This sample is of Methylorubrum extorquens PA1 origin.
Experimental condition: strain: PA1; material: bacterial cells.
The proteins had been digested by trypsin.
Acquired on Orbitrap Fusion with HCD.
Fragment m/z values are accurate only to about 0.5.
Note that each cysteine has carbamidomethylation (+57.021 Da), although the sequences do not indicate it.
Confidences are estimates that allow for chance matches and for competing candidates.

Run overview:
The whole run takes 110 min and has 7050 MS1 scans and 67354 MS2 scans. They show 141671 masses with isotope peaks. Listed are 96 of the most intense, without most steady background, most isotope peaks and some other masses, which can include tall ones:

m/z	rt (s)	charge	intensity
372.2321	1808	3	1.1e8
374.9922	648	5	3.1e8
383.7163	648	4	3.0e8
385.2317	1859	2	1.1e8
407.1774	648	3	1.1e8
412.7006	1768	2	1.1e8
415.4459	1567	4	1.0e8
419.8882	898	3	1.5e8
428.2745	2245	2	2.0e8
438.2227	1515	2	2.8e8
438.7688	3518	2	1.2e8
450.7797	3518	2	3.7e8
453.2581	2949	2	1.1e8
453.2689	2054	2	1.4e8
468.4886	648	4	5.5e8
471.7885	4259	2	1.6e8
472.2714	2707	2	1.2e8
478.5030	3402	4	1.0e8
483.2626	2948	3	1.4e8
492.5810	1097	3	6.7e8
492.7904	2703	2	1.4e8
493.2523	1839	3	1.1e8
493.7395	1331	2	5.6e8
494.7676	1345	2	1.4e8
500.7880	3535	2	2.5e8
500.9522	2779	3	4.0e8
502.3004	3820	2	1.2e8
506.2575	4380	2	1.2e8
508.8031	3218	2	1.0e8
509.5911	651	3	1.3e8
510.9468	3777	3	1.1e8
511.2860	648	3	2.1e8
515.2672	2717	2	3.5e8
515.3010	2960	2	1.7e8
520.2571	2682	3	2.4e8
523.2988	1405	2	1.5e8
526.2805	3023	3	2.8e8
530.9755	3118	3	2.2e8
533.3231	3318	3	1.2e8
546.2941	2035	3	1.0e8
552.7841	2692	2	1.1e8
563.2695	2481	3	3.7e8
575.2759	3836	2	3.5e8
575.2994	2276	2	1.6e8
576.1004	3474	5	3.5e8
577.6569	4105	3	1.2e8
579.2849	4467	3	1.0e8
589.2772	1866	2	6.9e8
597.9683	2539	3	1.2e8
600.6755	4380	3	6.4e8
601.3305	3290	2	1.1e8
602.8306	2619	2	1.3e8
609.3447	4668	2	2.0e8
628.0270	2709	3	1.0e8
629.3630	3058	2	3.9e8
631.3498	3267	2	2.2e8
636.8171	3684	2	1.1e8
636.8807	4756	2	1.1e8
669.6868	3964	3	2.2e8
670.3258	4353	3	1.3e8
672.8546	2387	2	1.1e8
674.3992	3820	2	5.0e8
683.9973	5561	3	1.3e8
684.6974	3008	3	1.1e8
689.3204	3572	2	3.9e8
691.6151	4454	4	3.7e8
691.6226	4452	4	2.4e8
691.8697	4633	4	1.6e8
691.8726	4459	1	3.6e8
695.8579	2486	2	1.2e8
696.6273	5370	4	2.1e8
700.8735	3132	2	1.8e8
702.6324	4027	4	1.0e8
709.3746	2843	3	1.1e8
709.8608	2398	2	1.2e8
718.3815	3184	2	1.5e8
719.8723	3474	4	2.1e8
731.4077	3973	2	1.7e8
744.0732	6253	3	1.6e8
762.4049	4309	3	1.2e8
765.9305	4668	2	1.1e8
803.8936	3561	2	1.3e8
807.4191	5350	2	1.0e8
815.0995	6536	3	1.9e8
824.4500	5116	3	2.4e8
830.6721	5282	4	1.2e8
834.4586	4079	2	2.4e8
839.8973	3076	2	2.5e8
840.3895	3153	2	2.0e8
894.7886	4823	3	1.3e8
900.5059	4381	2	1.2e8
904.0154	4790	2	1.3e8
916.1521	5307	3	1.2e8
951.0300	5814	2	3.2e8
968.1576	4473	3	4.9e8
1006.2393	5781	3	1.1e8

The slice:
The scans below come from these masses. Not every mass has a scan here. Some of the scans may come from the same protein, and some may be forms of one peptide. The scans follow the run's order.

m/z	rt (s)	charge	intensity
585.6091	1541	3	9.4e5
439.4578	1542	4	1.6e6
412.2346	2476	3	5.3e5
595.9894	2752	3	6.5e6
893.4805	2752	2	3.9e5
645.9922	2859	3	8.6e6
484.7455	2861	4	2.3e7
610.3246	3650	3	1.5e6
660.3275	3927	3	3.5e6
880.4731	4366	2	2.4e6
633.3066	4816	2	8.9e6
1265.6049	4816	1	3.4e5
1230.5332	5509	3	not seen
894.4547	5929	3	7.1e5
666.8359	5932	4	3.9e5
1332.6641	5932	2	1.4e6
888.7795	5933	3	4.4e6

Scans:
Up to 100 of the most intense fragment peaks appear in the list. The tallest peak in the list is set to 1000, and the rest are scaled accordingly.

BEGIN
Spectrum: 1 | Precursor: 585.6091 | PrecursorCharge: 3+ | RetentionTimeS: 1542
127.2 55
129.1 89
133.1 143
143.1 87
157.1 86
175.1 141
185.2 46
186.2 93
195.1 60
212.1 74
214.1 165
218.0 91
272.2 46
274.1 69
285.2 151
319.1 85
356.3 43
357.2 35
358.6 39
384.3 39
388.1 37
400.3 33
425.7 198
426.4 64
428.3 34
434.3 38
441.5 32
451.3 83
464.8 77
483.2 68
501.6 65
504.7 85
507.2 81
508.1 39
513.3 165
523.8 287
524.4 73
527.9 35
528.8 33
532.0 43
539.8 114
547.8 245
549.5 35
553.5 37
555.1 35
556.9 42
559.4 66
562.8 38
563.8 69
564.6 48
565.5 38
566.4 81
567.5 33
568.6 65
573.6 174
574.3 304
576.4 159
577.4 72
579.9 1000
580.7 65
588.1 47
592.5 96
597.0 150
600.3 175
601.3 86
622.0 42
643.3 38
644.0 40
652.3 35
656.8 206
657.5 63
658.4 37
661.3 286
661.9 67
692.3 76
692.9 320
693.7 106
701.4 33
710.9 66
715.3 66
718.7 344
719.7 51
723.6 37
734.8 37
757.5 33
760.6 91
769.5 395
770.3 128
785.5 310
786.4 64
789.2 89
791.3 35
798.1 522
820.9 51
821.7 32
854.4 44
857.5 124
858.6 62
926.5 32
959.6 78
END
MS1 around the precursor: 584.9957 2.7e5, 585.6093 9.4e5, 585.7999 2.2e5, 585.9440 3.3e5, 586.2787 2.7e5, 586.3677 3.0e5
Possible sequences:
- CGTDENLDRKDLYR: 99%
Fragment assignments: 579.9 is prec-H2O^3, 798.1 is y13^2, 769.5 is y12^2, 718.7 is y11^2, 661.3 is y10^2, 425.7 is y6^2, 513.3 is y12^3, 597.0 is y9^2, 133.1 is a1, 175.1 is y1, 539.8 is y8^2, 218.0 is b2, 760.6 is y12-H2O^2, 157.1 is y1-H2O, 319.1 is b3, 451.3 is y3, 566.4 is y4, 567.5 is y4 13C

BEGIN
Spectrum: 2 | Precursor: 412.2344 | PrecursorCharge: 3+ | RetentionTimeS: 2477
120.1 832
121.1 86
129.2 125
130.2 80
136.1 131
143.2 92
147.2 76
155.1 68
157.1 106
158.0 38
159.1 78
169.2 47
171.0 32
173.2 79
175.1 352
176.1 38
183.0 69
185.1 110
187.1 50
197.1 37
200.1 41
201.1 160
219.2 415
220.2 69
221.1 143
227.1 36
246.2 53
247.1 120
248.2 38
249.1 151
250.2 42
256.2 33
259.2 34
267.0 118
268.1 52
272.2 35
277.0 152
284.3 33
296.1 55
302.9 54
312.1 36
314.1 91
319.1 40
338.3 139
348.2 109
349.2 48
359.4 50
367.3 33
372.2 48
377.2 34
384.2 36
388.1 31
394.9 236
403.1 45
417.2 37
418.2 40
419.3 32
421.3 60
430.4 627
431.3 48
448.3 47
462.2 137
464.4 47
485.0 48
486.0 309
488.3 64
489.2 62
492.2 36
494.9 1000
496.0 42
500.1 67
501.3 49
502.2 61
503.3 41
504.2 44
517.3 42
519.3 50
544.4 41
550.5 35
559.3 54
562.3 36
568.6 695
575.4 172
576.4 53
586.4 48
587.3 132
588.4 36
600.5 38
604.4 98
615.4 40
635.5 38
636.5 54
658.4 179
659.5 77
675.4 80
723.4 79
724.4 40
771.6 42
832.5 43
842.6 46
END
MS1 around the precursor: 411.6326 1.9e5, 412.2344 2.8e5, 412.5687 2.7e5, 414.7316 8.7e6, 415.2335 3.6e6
Possible sequences:
- VFEALASSVRR: 99%
Fragment assignments: 494.9 is y9^2, 120.1 is F immonium, 568.6 is y10^2, 430.4 is y3 or y8^2, 219.2 is a2, 175.1 is y1, 486.0 is y9-H2O^2, 394.9 is y7^2, 658.4 is y6-NH3, 338.3 is y6^2, 587.3 is y5-NH3, 247.1 is b2, 348.2 is a3, 157.1 is y1-H2O, 604.4 is y5, 675.4 is y6, 659.5 is y6-NH3 13C, 517.3 is y4, 588.4 is y5-NH3 13C

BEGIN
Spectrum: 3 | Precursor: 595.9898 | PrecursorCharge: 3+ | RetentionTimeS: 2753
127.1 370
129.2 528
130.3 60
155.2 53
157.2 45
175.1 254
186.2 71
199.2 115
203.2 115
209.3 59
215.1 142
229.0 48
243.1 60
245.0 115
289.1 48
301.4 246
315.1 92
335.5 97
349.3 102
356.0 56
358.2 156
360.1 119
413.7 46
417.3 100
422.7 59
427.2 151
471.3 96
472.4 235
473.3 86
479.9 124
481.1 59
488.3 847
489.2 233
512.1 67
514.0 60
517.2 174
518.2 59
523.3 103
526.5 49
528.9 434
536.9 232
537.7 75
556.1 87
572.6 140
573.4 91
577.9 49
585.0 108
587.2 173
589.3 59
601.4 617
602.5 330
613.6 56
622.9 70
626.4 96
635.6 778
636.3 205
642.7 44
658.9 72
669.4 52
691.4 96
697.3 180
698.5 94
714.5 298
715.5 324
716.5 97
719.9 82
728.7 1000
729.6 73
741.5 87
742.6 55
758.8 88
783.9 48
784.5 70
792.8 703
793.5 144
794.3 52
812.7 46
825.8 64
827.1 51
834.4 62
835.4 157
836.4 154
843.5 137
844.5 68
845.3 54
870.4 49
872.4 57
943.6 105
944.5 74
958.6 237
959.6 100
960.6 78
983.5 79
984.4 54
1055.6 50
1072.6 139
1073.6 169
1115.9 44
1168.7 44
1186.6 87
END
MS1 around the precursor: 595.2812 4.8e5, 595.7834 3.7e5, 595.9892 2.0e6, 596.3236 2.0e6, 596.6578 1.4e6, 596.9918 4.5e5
Possible sequences:
- AMKGEPTIDELIANRK: 99%
Fragment assignments: 728.7 is y13^2, 488.3 is y4, 635.6 is y11^2, 792.8 is y14^2, 601.4 is y5, 129.2 is y1-H2O, 528.9 is y14^3, 715.5 is b7, 714.5 is y6, 175.1 is a2, 301.4 is y5^2, 958.6 is y8, 472.4 is b9^2, 489.2 is y4 13C, 697.3 is b7-H2O or y6-NH3, 517.2 is b5, 587.2 is y10^2, 572.6 is y15^3, 1072.6 is b10, 843.5 is y7, 479.9 is y8^2, 203.2 is b2, 943.6 is b9, 417.3 is y3, 959.6 is y8 13C, 716.5 is b7 13C, 944.5 is b9 13C, 844.5 is y7 13C, 209.3 is y3^2, 518.2 is b5 13C

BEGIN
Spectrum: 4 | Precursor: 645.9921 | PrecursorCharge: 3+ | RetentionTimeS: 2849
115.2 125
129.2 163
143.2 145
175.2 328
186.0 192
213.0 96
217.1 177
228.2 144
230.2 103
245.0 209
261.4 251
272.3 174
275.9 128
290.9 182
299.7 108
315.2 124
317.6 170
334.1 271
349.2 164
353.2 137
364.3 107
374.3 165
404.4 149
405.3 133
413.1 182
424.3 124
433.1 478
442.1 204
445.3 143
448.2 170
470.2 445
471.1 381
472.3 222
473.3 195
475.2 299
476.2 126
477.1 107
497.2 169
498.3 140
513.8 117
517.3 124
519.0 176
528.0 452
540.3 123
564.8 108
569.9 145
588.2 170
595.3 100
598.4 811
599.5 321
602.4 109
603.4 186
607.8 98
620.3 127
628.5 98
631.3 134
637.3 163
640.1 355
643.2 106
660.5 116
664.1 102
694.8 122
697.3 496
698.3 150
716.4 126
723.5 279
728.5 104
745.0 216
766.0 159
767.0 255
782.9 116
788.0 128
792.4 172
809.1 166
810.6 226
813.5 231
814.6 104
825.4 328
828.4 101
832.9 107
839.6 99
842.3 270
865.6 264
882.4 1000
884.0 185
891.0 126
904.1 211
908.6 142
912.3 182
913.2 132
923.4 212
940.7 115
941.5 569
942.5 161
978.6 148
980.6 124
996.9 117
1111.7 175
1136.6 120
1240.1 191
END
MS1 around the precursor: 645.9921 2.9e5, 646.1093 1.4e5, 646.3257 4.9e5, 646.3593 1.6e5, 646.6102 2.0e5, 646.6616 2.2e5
Possible sequences:
- GPVGHGFASMLGQVQGHTR: 99%
Fragment assignments: 882.4 is y8, 598.4 is y5, 941.5 is b10, 697.3 is y6, 528.0 is b11^2, 470.2 is y4, 640.1 is prec-H2O^3, 175.2 is y1, 825.4 is y7, 599.5 is y5 13C, 723.5 is b8, 842.3 is y16^2, 813.5 is y15^2, 810.6 is b9, 745.0 is y14^2, 413.1 is y3, 1111.7 is b12, 448.2 is b5, 942.5 is b10 13C, 698.3 is y6 13C, 620.3 is b13^2, 716.4 is y13^2, 643.2 is y12^2

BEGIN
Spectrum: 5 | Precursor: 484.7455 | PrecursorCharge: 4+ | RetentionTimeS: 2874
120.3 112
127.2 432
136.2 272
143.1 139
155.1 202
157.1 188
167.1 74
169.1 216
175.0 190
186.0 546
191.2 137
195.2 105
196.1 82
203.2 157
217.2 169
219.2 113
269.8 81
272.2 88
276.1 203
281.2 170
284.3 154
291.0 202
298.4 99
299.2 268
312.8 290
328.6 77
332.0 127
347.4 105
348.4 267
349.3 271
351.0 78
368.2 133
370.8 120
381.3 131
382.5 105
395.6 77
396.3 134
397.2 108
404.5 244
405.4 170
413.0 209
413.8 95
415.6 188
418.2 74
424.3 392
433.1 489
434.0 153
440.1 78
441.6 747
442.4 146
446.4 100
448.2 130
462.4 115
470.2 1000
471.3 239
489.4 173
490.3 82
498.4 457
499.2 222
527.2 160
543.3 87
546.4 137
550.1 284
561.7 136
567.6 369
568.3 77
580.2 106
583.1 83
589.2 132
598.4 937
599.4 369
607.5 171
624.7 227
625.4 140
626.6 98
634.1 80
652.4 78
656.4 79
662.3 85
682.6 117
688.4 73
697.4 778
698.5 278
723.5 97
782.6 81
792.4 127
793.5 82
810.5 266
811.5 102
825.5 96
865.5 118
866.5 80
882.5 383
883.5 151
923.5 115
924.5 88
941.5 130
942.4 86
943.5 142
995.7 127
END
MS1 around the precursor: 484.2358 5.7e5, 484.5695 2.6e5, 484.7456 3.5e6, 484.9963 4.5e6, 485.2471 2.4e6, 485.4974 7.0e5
The same neutral mass as scan 4, at another charge and at about the same time. The peaks in common include that scan's b5, b9, b10, y4, y5, y6, y7 and y8.
Possible sequences:
- GPVGHGFASMLGQVQGHTR: 99%
Fragment assignments: 470.2 is y4, 598.4 is y5, 697.4 is y6, 498.4 is y9^2, 127.2 is a2, 882.5 is y8, 599.4 is y5 13C, 698.5 is y6 13C, 810.5 is b9, 276.1 is y2, 155.1 is b2, 607.5 is y11^2, 883.5 is y8 13C, 941.5 is b10, 448.2 is b5, 995.7 is y9, 792.4 is b9-H2O, 865.5 is y8-NH3, 923.5 is b10-H2O, 120.3 is F immonium, 811.5 is b9 13C, 825.5 is y7, 942.4 is b10 13C, 793.5 is b9-H2O 13C, 866.5 is y8-NH3 13C, 652.4 is b7

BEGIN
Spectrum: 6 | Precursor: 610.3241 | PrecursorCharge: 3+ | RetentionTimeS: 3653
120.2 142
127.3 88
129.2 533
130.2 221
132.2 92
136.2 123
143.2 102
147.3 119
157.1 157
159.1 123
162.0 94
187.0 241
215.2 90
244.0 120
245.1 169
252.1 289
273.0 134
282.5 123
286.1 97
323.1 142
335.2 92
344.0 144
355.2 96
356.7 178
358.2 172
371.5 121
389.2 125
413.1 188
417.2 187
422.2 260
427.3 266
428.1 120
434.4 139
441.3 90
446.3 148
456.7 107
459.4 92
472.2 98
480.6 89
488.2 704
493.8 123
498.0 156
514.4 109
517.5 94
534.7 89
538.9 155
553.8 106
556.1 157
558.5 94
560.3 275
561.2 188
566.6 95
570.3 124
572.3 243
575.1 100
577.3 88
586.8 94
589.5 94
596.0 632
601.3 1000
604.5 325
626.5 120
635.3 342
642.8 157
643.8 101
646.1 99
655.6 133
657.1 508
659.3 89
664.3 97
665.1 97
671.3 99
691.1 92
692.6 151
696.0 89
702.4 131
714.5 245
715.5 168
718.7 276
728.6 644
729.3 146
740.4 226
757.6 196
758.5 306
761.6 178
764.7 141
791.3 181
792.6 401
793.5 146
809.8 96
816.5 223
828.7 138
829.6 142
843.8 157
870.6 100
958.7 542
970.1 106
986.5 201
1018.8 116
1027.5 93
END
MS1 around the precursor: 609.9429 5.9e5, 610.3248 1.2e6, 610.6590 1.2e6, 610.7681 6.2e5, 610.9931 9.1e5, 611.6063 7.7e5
Relative to scan 3, the neutral mass is about 43.00 Da heavier. Shared peaks include that scan's y4, y5, y6, y8, y10^2, y11^2, y13^2 and y14^2. Shifted by that mass, divided by the ion's charge: that scan's b5 to 560.3, b7 to 758.5, b9 to 986.5, b9^2 to 493.8.
Possible sequences:
- (carb)-AMKGEPTIDELIANRK: 75%
- other: 25%
Fragment assignments: 601.3 is y5, 488.2 is y4, 728.6 is y13^2, 958.7 is y8, 129.2 is y1-H2O, 657.1 is b6, 792.6 is y14^2, 635.3 is y11^2, 604.5 is prec-H2O^3, 758.5 is b7, 560.3 is b5, 714.5 is y6, 986.5 is b9, 417.2 is y3, 493.8 is b9^2, 147.3 is y1, 671.3 is b12^2, 558.5 is b10^2, 586.8 is y10^2

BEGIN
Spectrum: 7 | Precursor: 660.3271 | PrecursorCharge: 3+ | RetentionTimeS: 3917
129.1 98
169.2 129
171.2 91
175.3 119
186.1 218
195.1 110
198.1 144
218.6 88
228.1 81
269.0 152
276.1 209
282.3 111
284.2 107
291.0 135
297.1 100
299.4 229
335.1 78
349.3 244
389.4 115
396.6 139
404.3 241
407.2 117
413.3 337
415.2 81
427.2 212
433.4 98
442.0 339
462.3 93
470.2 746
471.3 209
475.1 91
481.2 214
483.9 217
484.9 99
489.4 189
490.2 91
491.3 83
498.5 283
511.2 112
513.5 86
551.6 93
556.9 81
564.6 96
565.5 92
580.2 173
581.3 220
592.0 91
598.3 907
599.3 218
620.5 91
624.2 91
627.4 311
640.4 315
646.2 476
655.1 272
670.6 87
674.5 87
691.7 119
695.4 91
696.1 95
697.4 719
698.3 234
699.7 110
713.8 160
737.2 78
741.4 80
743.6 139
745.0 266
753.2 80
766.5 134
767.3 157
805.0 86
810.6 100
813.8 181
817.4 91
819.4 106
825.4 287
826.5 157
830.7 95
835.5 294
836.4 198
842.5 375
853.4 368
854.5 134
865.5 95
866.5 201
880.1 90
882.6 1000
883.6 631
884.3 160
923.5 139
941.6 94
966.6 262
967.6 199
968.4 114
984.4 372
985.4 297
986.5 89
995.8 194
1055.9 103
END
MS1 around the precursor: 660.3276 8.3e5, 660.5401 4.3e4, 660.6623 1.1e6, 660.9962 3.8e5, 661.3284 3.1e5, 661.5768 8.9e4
Relative to scan 4, the neutral mass is about 43.00 Da heavier. Recurring here: that scan's y1, y4, y5, y6, y7, y8 and y14^2. Moved by the same mass: that scan's b9 to 853.4, b10 to 984.4.
Possible sequences:
- (carb)-GPVGHGFASMLGQVQGHTR: 80%
- other: 20%
Fragment assignments: 882.6 is y8, 598.3 is y5, 470.2 is y4, 697.4 is y6, 883.6 is y8 13C, 984.4 is b10, 853.4 is b9, 442.0 is y8^2, 413.3 is y3 or y7^2, 627.4 is y18^3, 985.4 is b10 13C, 825.4 is y7, 498.5 is y9^2, 745.0 is y14^2, 698.3 is y6 13C, 581.3 is y5-NH3, 599.3 is y5 13C, 427.2 is b9^2, 276.1 is y2, 471.3 is y4 13C, 826.5 is y7 13C, 198.1 is b2, 854.5 is b9 13C, 175.3 is y1, 297.1 is b3

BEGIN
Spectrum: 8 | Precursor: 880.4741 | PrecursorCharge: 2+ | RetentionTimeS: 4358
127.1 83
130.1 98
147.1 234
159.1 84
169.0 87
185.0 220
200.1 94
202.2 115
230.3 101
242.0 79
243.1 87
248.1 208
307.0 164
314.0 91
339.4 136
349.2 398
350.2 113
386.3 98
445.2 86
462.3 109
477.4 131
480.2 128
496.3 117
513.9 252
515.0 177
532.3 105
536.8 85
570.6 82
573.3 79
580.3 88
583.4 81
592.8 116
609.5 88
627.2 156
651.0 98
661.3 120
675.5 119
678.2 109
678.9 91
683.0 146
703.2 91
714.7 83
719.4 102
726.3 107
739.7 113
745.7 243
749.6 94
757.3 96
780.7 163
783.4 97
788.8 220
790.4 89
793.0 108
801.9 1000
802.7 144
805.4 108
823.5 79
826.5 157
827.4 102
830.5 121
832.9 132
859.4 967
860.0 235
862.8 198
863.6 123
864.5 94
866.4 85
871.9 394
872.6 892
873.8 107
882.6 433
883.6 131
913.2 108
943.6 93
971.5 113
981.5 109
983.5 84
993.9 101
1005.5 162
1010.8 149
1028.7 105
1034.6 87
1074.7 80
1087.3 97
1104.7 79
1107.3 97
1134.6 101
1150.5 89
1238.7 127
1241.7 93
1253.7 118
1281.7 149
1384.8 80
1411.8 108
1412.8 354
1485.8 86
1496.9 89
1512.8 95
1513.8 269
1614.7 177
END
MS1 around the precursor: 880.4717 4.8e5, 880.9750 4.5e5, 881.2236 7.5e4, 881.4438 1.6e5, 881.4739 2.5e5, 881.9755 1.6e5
Possible sequences:
- (carb)-DLNQLVRPSTIMTTK: 85%
- other: 15%
Fragment assignments: 801.9 is y14^2, 882.6 is b7, 349.2 is y3, 871.9 is prec-H2O^2, 147.1 is y1, 248.1 is y2, 627.2 is b5, 883.6 is b7 13C, 480.2 is y4, 350.2 is y3 13C, 1411.8 is b12, 726.3 is b6, 386.3 is b3, 1512.8 is b13, 1150.5 is b10-NH3, 1034.6 is y9, 159.1 is b1

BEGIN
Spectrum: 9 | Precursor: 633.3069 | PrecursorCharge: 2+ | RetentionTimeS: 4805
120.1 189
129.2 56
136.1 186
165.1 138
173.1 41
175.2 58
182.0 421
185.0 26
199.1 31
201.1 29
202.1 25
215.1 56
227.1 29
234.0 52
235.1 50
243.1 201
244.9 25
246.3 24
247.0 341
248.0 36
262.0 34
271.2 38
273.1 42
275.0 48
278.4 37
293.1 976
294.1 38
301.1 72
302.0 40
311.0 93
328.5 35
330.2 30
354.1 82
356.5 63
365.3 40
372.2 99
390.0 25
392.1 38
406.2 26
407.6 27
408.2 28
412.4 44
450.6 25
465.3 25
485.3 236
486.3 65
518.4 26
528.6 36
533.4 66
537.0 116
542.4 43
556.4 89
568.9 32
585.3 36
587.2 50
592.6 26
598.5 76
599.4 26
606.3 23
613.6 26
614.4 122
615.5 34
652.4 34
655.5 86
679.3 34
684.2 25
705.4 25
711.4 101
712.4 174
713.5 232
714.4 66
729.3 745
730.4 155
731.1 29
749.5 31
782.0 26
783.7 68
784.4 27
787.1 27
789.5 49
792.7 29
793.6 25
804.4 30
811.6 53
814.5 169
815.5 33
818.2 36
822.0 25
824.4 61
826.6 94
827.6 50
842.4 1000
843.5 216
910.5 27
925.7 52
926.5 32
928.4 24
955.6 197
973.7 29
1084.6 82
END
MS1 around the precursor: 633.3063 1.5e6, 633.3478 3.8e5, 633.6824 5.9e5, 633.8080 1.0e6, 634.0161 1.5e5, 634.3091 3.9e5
Possible sequences:
- HYALEDIIEY: 99%
Fragment assignments: 842.4 is b7, 293.1 is y2-H2O, 729.3 is b6, 182.0 is y1, 485.3 is b4, 843.5 is b7 13C, 955.6 is b8, 136.1 is Y immonium, 730.4 is b6 13C, 165.1 is y1-NH3, 614.4 is b5, 711.4 is b6-H2O, 372.2 is b3, 311.0 is y2, 1084.6 is b9, 354.1 is b3-H2O, 301.1 is b2, 486.3 is b4 13C, 824.4 is b7-H2O, 273.1 is a2, 652.4 is y5, 615.5 is b5 13C, 406.2 is y3-H2O

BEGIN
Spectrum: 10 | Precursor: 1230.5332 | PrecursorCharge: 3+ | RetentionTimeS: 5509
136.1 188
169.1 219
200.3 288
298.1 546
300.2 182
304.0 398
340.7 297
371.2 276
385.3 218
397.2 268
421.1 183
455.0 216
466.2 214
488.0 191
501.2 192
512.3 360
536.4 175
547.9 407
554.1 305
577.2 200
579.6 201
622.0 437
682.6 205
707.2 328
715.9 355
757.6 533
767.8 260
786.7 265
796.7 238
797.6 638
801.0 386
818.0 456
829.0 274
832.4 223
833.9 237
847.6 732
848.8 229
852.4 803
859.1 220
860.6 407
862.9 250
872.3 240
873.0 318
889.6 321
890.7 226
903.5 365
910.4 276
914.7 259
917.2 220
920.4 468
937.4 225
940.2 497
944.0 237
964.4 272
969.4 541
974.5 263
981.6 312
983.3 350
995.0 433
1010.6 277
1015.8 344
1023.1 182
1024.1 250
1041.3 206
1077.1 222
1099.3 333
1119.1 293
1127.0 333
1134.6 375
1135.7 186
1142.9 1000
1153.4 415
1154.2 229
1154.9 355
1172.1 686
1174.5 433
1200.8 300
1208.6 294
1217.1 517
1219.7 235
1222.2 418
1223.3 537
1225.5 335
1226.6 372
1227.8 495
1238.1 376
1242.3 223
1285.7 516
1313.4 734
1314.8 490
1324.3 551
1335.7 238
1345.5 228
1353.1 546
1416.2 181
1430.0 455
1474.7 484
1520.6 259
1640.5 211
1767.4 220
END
Possible sequences: no reliable match

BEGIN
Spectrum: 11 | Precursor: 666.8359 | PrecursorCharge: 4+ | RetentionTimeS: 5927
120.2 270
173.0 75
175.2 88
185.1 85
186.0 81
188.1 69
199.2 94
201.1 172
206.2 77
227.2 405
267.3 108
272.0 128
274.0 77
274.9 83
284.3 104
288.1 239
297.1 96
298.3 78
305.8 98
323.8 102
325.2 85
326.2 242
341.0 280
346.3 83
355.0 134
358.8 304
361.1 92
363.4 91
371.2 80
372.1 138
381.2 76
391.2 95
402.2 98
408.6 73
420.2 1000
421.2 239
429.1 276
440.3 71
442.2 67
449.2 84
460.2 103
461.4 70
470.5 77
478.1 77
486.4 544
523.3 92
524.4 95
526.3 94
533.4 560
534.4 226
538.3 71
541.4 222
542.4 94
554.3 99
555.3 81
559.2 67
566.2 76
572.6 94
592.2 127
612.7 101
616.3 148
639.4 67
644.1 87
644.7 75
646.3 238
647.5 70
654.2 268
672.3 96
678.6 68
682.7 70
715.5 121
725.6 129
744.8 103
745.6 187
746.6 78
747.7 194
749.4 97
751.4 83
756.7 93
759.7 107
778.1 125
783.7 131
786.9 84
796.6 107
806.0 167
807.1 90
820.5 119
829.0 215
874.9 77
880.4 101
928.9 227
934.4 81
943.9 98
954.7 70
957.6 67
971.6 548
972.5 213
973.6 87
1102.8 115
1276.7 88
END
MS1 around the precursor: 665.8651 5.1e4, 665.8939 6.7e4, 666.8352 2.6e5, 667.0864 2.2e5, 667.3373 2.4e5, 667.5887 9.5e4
Possible sequences:
- TGEATVLAAEGQFTDAMPEVLIGSTR: 99%
Fragment assignments: 420.2 is y4, 533.4 is y5, 971.6 is y9, 486.4 is y9^2, 120.2 is F immonium, 421.2 is y4 13C, 288.1 is b3, 646.3 is y6, 534.4 is y5 13C, 972.5 is y9 13C, 745.6 is y7, 267.3 is y5^2, 460.2 is b5, 323.8 is y6^2, 402.2 is y4-H2O, 672.3 is b7, 363.4 is y3, 175.2 is y1, 647.5 is y6 13C, 559.2 is b6, 442.2 is b5-H2O

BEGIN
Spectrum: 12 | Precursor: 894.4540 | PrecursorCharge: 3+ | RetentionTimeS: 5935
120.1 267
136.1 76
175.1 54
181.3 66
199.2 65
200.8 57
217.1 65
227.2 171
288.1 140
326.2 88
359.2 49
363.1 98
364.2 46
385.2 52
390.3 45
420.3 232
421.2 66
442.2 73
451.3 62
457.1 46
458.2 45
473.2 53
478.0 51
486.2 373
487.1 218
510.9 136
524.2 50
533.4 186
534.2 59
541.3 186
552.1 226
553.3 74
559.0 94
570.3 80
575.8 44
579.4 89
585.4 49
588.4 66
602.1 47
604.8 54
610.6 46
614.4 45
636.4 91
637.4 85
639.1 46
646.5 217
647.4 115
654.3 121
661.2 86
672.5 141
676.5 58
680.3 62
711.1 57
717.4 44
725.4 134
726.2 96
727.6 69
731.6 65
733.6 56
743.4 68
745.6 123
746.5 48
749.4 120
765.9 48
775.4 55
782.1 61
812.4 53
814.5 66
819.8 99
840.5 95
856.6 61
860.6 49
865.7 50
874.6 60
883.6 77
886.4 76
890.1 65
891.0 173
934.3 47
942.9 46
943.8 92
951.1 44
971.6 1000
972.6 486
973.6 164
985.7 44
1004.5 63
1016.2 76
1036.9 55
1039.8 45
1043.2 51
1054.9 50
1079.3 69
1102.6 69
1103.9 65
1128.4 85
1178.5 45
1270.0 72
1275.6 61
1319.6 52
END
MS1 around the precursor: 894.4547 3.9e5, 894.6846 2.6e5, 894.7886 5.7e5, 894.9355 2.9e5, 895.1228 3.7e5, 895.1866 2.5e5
Possible sequences:
- TGEATVLAAEGQFTDAM(ox)PEVLIGSTR selected as M+1: 90%
Fragment assignments: 971.6 is y9, 972.6 is y9 13C, 486.2 is y9^2, 120.1 is F immonium, 420.3 is y4, 646.5 is y6, 541.3 is b6-H2O, 533.4 is y5, 672.5 is b7, 288.1 is b3, 725.4 is b8-H2O, 745.6 is y7, 654.3 is b7-H2O, 647.4 is y6 13C, 363.1 is y3, 943.8 is b10, 1128.4 is b12, 442.2 is b5-H2O, 743.4 is b8, 814.5 is b9, 421.2 is y4 13C, 1275.6 is b13, 856.6 is y8-H2O, 874.6 is y8, 534.2 is y5 13C, 175.1 is y1, 359.2 is b4

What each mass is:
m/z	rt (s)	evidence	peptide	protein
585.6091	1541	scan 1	CGTDENLDRKDLYR	fae
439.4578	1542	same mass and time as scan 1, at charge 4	CGTDENLDRKDLYR	fae
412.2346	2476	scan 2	VFEALASSVRR	Putative transcriptional regulator, ArsR family (A0A2N9AXX9)
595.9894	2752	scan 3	AMKGEPTIDELIANRK	fae
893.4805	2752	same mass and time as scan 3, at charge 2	AMKGEPTIDELIANRK	fae
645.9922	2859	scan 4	GPVGHGFASMLGQVQGHTR	fae
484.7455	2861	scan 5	GPVGHGFASMLGQVQGHTR	fae
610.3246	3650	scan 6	(carb)-AMKGEPTIDELIANRK (uncertain)	fae, if the peptide is right
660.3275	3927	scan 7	(carb)-GPVGHGFASMLGQVQGHTR (uncertain)	fae, if the peptide is right
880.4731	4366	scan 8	(carb)-DLNQLVRPSTIMTTK	fae
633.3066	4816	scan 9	HYALEDIIEY	fae
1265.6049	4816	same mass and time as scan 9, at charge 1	HYALEDIIEY	fae
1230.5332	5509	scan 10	unknown	-
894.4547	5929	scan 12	TGEATVLAAEGQFTDAM(ox)PEVLIGSTR selected as M+1	fae
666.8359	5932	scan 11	TGEATVLAAEGQFTDAMPEVLIGSTR	fae
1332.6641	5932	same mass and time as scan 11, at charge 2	TGEATVLAAEGQFTDAMPEVLIGSTR	fae
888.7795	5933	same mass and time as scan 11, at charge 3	TGEATVLAAEGQFTDAMPEVLIGSTR	fae

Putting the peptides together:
- Scans 1, 3, 4, 5, 8, 9, 11 and 12: 6 peptides of Formaldehyde activating enzyme homolog (fae, A0A2N9AUZ8, Methylorubrum extorquens). These scans cover residues 11-55, 61-75, 128-141, 154-169 and 173-182 of its 182 residues. Scans 6 and 7 may belong here too.